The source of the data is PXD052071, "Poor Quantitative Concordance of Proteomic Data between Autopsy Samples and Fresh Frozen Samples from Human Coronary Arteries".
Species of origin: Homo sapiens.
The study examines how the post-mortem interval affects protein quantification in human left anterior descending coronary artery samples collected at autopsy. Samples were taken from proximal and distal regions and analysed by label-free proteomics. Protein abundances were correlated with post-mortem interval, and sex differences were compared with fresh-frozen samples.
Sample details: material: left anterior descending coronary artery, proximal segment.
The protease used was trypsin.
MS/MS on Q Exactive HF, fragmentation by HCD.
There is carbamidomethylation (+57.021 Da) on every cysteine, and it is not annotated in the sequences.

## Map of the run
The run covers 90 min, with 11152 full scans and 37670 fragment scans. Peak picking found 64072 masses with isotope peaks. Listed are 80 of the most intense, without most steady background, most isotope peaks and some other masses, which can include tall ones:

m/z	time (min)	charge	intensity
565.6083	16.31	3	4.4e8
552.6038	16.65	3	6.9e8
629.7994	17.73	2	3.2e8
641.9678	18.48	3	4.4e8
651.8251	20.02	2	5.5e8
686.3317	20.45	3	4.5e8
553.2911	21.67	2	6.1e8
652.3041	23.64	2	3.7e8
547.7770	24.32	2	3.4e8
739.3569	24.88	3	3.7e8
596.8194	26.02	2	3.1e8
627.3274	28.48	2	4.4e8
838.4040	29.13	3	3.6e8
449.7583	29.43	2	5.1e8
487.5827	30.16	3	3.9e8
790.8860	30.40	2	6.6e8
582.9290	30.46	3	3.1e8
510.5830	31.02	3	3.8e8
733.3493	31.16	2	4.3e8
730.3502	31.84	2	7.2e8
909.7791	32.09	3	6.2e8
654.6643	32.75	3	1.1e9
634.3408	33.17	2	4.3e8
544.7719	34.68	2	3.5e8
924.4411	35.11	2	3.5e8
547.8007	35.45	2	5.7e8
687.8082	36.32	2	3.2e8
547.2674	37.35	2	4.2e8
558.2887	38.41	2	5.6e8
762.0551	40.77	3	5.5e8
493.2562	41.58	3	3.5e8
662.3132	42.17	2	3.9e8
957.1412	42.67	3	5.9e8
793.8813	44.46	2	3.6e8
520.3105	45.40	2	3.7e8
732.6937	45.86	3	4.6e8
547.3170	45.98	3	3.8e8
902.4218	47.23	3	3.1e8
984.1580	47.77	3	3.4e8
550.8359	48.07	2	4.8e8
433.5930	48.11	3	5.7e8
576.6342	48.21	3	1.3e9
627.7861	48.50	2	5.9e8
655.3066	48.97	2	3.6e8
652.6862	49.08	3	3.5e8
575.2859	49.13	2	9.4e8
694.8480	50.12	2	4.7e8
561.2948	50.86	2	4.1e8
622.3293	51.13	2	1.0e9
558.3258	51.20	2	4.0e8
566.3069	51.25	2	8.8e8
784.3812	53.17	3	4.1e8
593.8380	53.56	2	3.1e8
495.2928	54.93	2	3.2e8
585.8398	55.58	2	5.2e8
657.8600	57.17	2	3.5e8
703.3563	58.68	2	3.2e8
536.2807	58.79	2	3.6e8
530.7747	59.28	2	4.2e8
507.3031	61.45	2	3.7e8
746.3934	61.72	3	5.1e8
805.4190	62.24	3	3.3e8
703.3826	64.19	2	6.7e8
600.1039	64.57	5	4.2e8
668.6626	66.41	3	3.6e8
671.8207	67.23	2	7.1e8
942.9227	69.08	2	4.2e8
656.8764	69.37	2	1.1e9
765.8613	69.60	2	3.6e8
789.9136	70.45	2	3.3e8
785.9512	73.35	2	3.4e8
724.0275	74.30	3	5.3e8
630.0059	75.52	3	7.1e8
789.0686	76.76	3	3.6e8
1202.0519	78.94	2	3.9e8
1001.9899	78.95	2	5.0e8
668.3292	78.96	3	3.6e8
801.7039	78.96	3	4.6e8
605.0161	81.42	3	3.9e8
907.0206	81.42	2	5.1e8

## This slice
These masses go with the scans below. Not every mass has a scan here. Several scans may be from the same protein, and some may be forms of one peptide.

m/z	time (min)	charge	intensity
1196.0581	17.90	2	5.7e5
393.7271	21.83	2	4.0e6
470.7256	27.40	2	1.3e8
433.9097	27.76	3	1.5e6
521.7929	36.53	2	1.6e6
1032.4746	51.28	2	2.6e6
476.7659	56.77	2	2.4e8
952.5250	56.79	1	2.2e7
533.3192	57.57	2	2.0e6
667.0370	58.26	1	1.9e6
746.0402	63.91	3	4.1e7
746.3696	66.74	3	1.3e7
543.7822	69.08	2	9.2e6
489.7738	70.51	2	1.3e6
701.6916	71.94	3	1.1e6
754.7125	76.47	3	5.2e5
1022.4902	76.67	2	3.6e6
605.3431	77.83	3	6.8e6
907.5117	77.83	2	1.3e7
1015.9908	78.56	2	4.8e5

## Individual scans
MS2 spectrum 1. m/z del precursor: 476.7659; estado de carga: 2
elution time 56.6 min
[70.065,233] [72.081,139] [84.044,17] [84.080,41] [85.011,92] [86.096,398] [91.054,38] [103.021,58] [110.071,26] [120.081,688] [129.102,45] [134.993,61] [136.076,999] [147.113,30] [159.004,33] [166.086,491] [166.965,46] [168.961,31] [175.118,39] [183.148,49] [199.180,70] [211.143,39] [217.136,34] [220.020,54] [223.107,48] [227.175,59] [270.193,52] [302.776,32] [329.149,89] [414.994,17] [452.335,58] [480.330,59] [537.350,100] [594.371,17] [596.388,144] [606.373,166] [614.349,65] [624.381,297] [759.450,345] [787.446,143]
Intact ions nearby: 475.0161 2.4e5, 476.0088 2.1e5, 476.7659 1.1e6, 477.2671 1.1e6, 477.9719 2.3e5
Sequences that fit:
  RLPIGSYF, near certain, 99%
Peak identities: 70.07 imm(P) | 86.10 imm(L/I) | 120.08 imm(F) | 136.08 imm(Y) | 166.09 y1 | 183.15 int(LP-CO) | 211.14 int(LP) | 270.19 b2 | 329.15 y2 | 452.34 a4 | 480.33 b4 | 537.35 b5 | 596.39 a6 | 606.37 b6-H2O | 624.38 b6 | 759.45 a7 | 787.45 b7

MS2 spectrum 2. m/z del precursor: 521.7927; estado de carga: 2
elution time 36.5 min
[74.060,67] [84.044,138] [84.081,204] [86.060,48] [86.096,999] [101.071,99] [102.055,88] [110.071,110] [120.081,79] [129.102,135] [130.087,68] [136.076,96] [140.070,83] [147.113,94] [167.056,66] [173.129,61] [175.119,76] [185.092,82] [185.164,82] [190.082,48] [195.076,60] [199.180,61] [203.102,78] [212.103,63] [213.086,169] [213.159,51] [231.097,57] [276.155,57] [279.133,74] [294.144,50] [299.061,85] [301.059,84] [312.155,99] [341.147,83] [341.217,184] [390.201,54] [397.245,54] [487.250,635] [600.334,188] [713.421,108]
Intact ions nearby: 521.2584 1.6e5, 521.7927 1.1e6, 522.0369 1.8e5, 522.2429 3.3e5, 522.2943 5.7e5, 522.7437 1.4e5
Sequences that fit:
  ETVIIPNEK, near certain, 99%
Peak identities: 74.06 imm(T) | 84.04 imm(E-H2O) | 84.08 imm(K-NH3) | 86.10 imm(L/I) | 102.06 a1 | 129.10 y1-H2O | 130.09 y1-NH3 | 147.11 y1 | 185.16 int(VI-CO) | 203.10 a2 | 212.10 int(PN) | 213.09 b2-H2O | 213.16 int(VI) | 231.10 b2 | 276.16 y2 | 312.16 b3-H2O | 341.15 int(PNE) | 390.20 y3 | 487.25 y4 | 600.33 y5 | 713.42 y6

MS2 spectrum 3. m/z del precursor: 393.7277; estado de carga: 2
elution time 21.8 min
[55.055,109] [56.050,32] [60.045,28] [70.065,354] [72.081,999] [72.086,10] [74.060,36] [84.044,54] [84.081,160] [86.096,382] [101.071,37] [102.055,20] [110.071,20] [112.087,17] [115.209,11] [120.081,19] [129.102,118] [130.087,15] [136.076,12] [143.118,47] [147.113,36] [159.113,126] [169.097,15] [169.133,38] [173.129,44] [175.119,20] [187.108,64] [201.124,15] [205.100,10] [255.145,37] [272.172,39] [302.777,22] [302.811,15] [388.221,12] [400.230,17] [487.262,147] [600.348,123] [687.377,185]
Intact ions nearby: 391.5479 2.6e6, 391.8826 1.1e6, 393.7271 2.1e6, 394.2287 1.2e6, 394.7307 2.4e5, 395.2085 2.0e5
Sequences that fit:
  VSLSQPR, near certain, 99%
Peak identities: 60.05 imm(S) | 70.07 imm(P) | 72.08 imm(V) | 84.04 imm(Q-NH3) | 86.10 imm(L/I) | 101.07 imm(Q) | 112.09 imm(R-NH3) | 159.11 a2 | 169.10 b2-H2O | 173.13 int(SL-CO) | 175.12 y1 | 187.11 b2 | 201.12 int(SL) | 255.15 y2-NH3 | 272.17 y2 | 400.23 y3 | 487.26 y4 | 600.35 y5 | 687.38 y6

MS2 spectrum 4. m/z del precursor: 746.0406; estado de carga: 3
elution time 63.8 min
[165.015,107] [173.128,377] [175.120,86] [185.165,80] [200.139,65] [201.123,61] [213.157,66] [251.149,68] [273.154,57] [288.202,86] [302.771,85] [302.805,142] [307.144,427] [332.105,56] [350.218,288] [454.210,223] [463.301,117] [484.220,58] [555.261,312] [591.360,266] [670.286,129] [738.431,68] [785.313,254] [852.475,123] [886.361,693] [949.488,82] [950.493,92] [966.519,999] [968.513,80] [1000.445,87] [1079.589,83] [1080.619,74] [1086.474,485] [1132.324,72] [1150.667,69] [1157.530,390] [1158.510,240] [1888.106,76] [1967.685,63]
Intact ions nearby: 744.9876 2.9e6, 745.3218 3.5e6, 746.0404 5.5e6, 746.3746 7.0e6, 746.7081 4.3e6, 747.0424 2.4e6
Sequences that fit:
  VIHLQFNNIASITDDTFCK, near certain, 99%
Peak identities: 173.13 int(SI-CO) | 185.17 a2 | 201.12 int(SI) | 213.16 b2 | 251.15 int(IH) | 307.14 y2 | 350.22 b3 | 454.21 y3 | 463.30 b4 | 555.26 y4 | 591.36 b5 | 670.29 y5 | 738.43 b6 | 785.31 y6 | 852.48 b7 | 886.36 y7 | 949.49 b8-NH3 | 950.49 b8-NH3 isotope | 966.52 b8 | 1079.59 b9 | 1086.47 y9 | 1157.53 y10

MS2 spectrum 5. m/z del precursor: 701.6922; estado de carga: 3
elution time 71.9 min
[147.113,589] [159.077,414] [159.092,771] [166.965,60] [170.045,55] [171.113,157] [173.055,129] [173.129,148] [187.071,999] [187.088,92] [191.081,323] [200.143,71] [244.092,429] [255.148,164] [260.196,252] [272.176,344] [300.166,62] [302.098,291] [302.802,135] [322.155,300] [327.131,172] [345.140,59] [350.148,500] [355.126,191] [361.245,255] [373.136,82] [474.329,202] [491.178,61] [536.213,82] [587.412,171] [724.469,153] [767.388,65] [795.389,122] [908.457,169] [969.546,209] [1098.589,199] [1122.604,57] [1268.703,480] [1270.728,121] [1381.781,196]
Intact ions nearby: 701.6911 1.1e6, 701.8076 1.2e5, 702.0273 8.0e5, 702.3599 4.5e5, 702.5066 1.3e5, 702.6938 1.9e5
Sequences that fit:
  ADGEYWLGLQ[Deamidated]NMHLLTLK, very likely, 85%
  ADGEYWLGLQN[Deamidated]MHLLTLK, long shot, 10%
Peak identities (first sequence): 147.11 y1 | 159.08 a2 | 159.09 imm(W) | 171.11 int(LG) | 173.06 int(DG) | 187.07 b2 | 244.09 b3 | 260.20 y2 | 302.10 int(DGE) | 322.16 int(YW-CO) | 345.14 a4 | 350.15 int(YW) | 355.13 b4-H2O | 361.25 y3 | 373.14 b4 | 474.33 y4 | 536.21 int(GEYW) | 587.41 y5 | 724.47 y6 | 969.55 y8 | 1098.59 y9 | 1268.70 y11 | 1381.78 y12

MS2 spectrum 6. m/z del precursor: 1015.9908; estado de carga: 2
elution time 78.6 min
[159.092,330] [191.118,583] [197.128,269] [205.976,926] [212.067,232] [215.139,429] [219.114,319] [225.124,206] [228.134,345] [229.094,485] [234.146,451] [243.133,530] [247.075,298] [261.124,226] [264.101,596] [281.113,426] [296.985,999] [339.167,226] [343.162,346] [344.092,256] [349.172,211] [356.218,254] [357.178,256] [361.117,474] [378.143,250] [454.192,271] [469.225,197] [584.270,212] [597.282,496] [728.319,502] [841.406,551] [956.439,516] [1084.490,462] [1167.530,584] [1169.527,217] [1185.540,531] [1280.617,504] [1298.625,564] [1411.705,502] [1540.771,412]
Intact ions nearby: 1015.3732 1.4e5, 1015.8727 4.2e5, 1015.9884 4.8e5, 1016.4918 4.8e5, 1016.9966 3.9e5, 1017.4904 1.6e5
Sequences that fit:
  LSMHQMLDQTLLELNNM, near certain, 99%
Peak identities: 197.13 int(TL-H2O) | 215.14 int(TL) | 225.12 int(LE-H2O) | 228.13 int(LN) | 229.09 int(NN) | 243.13 int(LE) | 247.08 y2-NH3 | 264.10 y2 | 356.22 int(LLE) | 357.18 int(LDQ) | 361.12 y3-NH3 | 378.14 y3 | 469.23 b4 | 584.27 b10-H2O++ | 597.28 b5 | 728.32 b6 | 841.41 b7 | 956.44 b8 | 1084.49 b9 | 1167.53 b10-H2O | 1185.54 b10 | 1280.62 b11-H2O | 1298.63 b11 | 1411.71 b12 | 1540.77 b13

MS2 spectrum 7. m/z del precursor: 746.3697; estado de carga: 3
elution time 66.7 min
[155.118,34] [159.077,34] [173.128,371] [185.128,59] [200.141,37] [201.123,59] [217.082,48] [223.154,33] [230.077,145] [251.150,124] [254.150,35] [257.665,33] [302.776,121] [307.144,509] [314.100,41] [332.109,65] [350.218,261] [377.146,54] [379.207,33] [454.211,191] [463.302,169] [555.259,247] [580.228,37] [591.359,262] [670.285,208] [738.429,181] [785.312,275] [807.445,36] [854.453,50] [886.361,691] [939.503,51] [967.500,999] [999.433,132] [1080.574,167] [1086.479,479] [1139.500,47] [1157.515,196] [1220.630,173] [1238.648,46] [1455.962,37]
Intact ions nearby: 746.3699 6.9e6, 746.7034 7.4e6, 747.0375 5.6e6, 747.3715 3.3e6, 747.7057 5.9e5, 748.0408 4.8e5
Relative to scan 4, this peptide measures about 0.99 Da heavier. Recurring here: scan 4's y2, y3, y4, y5, y6, y7, y9 and y10. Shifted by that mass: that scan's b8 to 967.50, b9 to 1080.57.
Sequences that fit:
  VIHLQFNN[Deamidated]IASITDDTFCK, likely, 70%
  VIHLQFN[Deamidated]NIASITDDTFCK, long shot, 30%
Peak identities (first sequence): 159.08 int(AS) | 173.13 int(SI-CO) | 185.13 int(IA) | 201.12 int(SI) | 217.08 int(TD) | 223.15 int(IH-CO) | 230.08 int(NN[Deamidated]) | 251.15 int(IH) | 307.14 y2 | 314.10 int(TDD-H2O) | 332.11 int(TDD) | 350.22 b3 | 377.15 int(FNN[Deamidated]) | 379.21 int(HLQ) | 454.21 y3 | 463.30 b4 | 555.26 y4 | 591.36 b5 | 670.29 y5 | 738.43 b6 | 785.31 y6 | 886.36 y7 | 939.50 a8 | 967.50 b8 | 999.43 y8 | 1080.57 b9 | 1086.48 y9 | 1139.50 y10-H2O | 1157.52 y10 | 1220.63 b11-H2O | 1238.65 b11

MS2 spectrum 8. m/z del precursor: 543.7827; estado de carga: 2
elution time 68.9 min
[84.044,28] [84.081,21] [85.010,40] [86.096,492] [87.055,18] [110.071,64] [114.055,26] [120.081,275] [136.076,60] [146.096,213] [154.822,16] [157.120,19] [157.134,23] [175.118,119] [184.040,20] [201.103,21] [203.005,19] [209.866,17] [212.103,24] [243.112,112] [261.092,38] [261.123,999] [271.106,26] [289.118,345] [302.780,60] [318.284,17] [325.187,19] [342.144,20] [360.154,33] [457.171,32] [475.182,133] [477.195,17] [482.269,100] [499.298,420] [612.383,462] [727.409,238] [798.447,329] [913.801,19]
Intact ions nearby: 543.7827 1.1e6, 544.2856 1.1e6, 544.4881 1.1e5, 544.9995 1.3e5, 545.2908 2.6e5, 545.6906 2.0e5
Sequences that fit:
  [Delta:H(2)C(2)]-DFADIPNLR, very likely, 85%
Peak identities: 86.10 imm(L/I) | 87.06 imm(N) | 114.06 a1 | 120.08 imm(F) | 175.12 y1 | 212.10 int(PN) | 261.12 a2 | 271.11 b2-H2O | 289.12 b2 | 325.19 int(IPN) | 342.14 b3-H2O | 360.15 b3 | 457.17 b4-H2O | 475.18 b4 | 482.27 y4-NH3 | 499.30 y4 | 612.38 y5 | 727.41 y6 | 798.45 y7

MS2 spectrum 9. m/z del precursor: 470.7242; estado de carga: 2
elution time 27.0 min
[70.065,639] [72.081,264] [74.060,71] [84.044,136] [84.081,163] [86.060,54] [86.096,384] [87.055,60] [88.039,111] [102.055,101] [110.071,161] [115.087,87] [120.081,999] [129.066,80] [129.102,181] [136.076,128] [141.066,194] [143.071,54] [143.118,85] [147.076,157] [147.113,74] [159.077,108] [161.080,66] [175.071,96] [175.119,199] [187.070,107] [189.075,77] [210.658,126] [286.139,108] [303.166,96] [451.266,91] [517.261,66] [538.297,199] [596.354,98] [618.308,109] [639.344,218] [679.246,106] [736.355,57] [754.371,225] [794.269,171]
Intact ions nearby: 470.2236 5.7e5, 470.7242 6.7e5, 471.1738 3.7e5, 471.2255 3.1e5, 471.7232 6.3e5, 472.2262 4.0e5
Sequences that fit:
  AN[Deamidated]DTSYIR, near certain, 98%
Peak identities: 74.06 imm(T) | 86.10 imm(L/I) | 88.04 imm(D) | 136.08 imm(Y) | 159.08 a2 | 175.12 y1 | 187.07 b2 | 451.27 y3 | 538.30 y4 | 639.34 y5 | 736.36 y6-H2O | 754.37 y6

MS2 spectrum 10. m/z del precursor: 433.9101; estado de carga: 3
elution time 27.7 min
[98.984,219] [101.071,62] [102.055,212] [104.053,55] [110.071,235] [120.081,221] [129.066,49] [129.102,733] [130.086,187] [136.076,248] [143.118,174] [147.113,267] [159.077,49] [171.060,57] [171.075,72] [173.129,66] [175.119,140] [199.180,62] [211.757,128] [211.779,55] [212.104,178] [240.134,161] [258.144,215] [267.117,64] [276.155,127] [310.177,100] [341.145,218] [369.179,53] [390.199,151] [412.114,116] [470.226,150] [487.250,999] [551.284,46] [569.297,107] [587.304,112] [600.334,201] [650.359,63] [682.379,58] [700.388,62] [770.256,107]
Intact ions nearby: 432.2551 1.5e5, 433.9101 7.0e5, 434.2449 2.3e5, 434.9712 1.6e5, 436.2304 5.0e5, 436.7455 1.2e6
Compared with scan 2, the neutral mass is about 257.14 Da heavier. The peaks in common include that scan's y1, y2, y3, y4 and y5.
Sequences that fit:
  EKETVIIPNEK, near certain, 99%
Peak identities: 102.06 a1 | 129.10 y1-H2O | 130.09 y1-NH3 | 147.11 y1 | 212.10 int(PN) | 240.13 b2-H2O | 258.14 b2 | 276.16 y2 | 341.15 int(PNE) | 369.18 b3-H2O | 390.20 y3 | 470.23 b4-H2O | 487.25 y4 | 569.30 b5-H2O | 587.30 b5 | 600.33 y5 | 650.36 parent++ | 682.38 b6-H2O | 700.39 b6

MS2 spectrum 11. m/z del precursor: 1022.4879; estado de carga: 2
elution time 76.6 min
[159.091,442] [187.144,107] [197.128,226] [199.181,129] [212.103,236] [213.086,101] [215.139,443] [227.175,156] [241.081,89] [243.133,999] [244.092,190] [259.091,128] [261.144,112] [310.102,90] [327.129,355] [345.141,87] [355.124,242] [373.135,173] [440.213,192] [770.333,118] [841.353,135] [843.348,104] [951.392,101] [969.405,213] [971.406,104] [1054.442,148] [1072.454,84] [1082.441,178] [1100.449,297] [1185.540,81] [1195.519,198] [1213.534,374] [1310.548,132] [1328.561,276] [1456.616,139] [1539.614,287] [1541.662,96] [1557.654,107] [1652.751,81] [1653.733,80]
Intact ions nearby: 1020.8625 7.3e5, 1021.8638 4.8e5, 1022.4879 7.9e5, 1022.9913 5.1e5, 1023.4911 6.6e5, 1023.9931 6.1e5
Sequences that fit:
  EENLSMHQMLDQTLLEL, near certain, 99%
Peak identities: 187.14 int(TL-CO) | 197.13 int(TL-H2O) | 199.18 int(LL-CO) | 215.14 int(TL) | 227.18 int(LL) | 241.08 b2-H2O | 243.13 y2-H2O | 244.09 int(EN) | 259.09 b2 | 261.14 y2 | 345.14 a3 | 355.12 b3-H2O | 373.14 b3 | 770.33 b13-H2O++ | 841.35 b7 | 951.39 b8-H2O | 969.41 b8 | 1072.45 a9 | 1082.44 b9-H2O | 1100.45 b9 | 1185.54 a10 | 1195.52 b10-H2O | 1213.53 b10 | 1310.55 b11-H2O | 1328.56 b11 | 1456.62 b12 | 1557.65 b13 | 1652.75 b14-H2O | 1653.73 b14-NH3

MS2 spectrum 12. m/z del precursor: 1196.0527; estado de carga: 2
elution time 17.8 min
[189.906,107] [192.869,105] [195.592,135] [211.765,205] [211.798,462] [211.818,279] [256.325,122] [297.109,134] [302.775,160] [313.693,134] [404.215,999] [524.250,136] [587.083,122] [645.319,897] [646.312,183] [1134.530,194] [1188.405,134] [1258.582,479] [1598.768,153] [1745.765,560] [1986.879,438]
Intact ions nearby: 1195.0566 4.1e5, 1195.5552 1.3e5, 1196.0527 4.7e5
Sequences that fit: no confident match

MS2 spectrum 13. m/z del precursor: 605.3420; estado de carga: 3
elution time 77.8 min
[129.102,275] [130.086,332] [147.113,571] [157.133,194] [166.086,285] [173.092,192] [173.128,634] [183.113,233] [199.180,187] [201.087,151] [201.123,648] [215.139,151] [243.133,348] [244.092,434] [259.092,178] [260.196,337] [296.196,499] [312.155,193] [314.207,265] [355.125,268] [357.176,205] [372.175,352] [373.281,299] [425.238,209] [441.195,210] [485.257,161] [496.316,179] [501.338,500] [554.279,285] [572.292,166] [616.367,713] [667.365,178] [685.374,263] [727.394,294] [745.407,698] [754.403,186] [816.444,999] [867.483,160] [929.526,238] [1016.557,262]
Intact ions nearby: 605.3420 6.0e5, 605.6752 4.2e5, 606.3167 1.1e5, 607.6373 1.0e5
Sequences that fit:
  LSLLEELSLAEN[Deamidated]QLLK, very likely, 95%
Peak identities: 129.10 y1-H2O | 130.09 y1-NH3 | 147.11 y1 | 173.09 int(AE-CO) | 173.13 a2 | 183.11 b2-H2O | 201.09 int(AE) | 201.12 b2 | 215.14 int(LE-CO) | 243.13 int(LE) | 244.09 int(N[Deamidated]Q) | 259.09 int(EE) | 260.20 y2 | 296.20 b3-H2O | 314.21 b3 | 357.18 int(N[Deamidated]QL) | 372.18 int(LEE) | 373.28 y3 | 485.26 int(LLEE) | 501.34 y4 | 616.37 y5 | 667.37 b6-H2O | 685.37 b6 | 727.39 y6-H2O | 745.41 y6 | 816.44 y7 | 867.48 b8-H2O | 929.53 y8 | 1016.56 y9

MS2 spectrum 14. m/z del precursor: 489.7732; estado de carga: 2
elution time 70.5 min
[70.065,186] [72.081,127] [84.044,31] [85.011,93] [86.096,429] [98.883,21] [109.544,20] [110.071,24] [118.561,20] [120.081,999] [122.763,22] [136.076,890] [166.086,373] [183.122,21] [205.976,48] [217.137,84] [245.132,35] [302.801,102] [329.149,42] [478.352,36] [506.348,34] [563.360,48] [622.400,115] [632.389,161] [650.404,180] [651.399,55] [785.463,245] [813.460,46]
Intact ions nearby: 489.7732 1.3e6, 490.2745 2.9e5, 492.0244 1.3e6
Compared with scan 1, this peptide measures about 26.01 Da heavier. Recurring here: scan 1's y1 and y2. Shifted by that mass: that scan's b4 to 506.35, b5 to 563.36, b6 to 650.40, b7 to 813.46.
Sequences that fit:
  [Delta:H(2)C(2)]-RLPIGSYF, very likely, 85%
Peak identities: 70.07 imm(P) | 86.10 imm(L/I) | 120.08 imm(F) | 136.08 imm(Y) | 166.09 y1 | 183.12 b1 | 329.15 y2 | 478.35 a4 | 506.35 b4 | 563.36 b5 | 622.40 a6 | 632.39 b6-H2O | 650.40 b6 | 785.46 a7 | 813.46 b7

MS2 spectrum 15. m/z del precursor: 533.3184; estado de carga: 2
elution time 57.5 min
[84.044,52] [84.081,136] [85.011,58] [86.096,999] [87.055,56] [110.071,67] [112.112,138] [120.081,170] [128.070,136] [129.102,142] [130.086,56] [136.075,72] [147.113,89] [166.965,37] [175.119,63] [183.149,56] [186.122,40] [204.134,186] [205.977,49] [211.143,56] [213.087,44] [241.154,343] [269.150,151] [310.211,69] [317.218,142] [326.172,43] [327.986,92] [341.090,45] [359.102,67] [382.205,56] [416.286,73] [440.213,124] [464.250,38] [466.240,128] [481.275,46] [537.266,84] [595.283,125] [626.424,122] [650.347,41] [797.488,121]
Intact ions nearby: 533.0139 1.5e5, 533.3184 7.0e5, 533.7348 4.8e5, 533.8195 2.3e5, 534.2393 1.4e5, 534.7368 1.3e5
Sequences that fit:
  [Delta:H(2)C(2)]-LEGNPIVLGK, very likely, 90%
Peak identities: 84.04 imm(E-H2O) | 84.08 imm(K-NH3) | 86.10 imm(L/I) | 87.06 imm(N) | 112.11 a1 | 129.10 y1-H2O | 130.09 y1-NH3 | 147.11 y1 | 183.15 int(PI-CO) | 186.12 y2-H2O | 204.13 y2 | 211.14 int(PI) | 241.15 a2 | 269.15 b2 | 310.21 int(PIV) | 317.22 y3 | 326.17 b3 | 382.21 int(GNPI) | 416.29 y4 | 440.21 b4 | 537.27 b5 | 626.42 y6 | 650.35 b6 | 797.49 y8

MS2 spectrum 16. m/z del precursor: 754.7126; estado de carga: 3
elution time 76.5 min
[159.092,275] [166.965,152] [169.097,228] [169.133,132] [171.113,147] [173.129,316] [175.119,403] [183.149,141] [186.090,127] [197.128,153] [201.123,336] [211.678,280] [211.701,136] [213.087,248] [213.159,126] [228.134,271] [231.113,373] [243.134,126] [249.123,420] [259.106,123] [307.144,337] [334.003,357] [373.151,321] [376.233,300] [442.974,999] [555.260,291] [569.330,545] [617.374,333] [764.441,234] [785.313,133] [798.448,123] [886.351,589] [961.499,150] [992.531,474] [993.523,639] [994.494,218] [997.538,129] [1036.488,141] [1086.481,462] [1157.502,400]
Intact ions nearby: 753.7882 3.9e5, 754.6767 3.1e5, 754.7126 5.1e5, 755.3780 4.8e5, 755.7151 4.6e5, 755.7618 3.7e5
Sequences that fit:
  [Delta:H(2)C(2)]-VIHLQFNNIASITDDTFCK, toss-up, 50%
Peak identities: 307.14 y2 | 376.23 b3 | 555.26 y4 | 617.37 b5 | 764.44 b6 | 785.31 y6 | 886.35 y7 | 992.53 b8 | 1086.48 y9 | 1157.50 y10

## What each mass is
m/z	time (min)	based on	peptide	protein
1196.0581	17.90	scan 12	no label	-
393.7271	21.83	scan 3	VSLSQPR	LTBP4
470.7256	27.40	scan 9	AN[Deamidated]DTSYIR	OGN
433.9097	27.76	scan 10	EKETVIIPNEK	OGN
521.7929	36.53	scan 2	ETVIIPNEK	OGN
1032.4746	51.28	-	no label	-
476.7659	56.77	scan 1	RLPIGSYF	OGN
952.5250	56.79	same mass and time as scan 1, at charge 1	RLPIGSYF	OGN
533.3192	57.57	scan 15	[Delta:H(2)C(2)]-LEGNPIVLGK	OGN
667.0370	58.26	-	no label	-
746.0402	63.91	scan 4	VIHLQFNNIASITDDTFCK	OGN
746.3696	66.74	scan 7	VIHLQFNN[Deamidated]IASITDDTFCK (site uncertain)	OGN
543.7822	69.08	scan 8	[Delta:H(2)C(2)]-DFADIPNLR	OGN
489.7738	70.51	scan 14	[Delta:H(2)C(2)]-RLPIGSYF	OGN
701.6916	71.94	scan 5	ADGEYWLGLQ[Deamidated]NMHLLTLK (site uncertain)	MFAP4
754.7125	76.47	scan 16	[Delta:H(2)C(2)]-VIHLQFNNIASITDDTFCK (only a guess)	OGN, if the peptide is right
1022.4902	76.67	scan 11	EENLSMHQMLDQTLLEL	TPM1 (or a close relative)
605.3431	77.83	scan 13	LSLLEELSLAEN[Deamidated]QLLK	OGN
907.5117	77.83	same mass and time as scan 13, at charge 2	LSLLEELSLAEN[Deamidated]QLLK	OGN
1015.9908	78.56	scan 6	LSMHQMLDQTLLELNNM	TPM1 (or a close relative)

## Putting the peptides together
- Scans 1, 2, 4, 7, 8, 9, 10, 13, 14 and 15: 8 peptides of Mimecan (OGN, P20774). These scans cover residues 59-69, 138-146, 166-181, 238-264, 272-281 and 291-298 of its 298 residues. Scan 16 may belong here too.
- Scans 6 and 11: 2 peptides of Isoform 3 of Tropomyosin alpha-1 chain (TPM1, P09493-3). These scans cover residues 265-284 of its 284 residues. Each could also come from a close relative.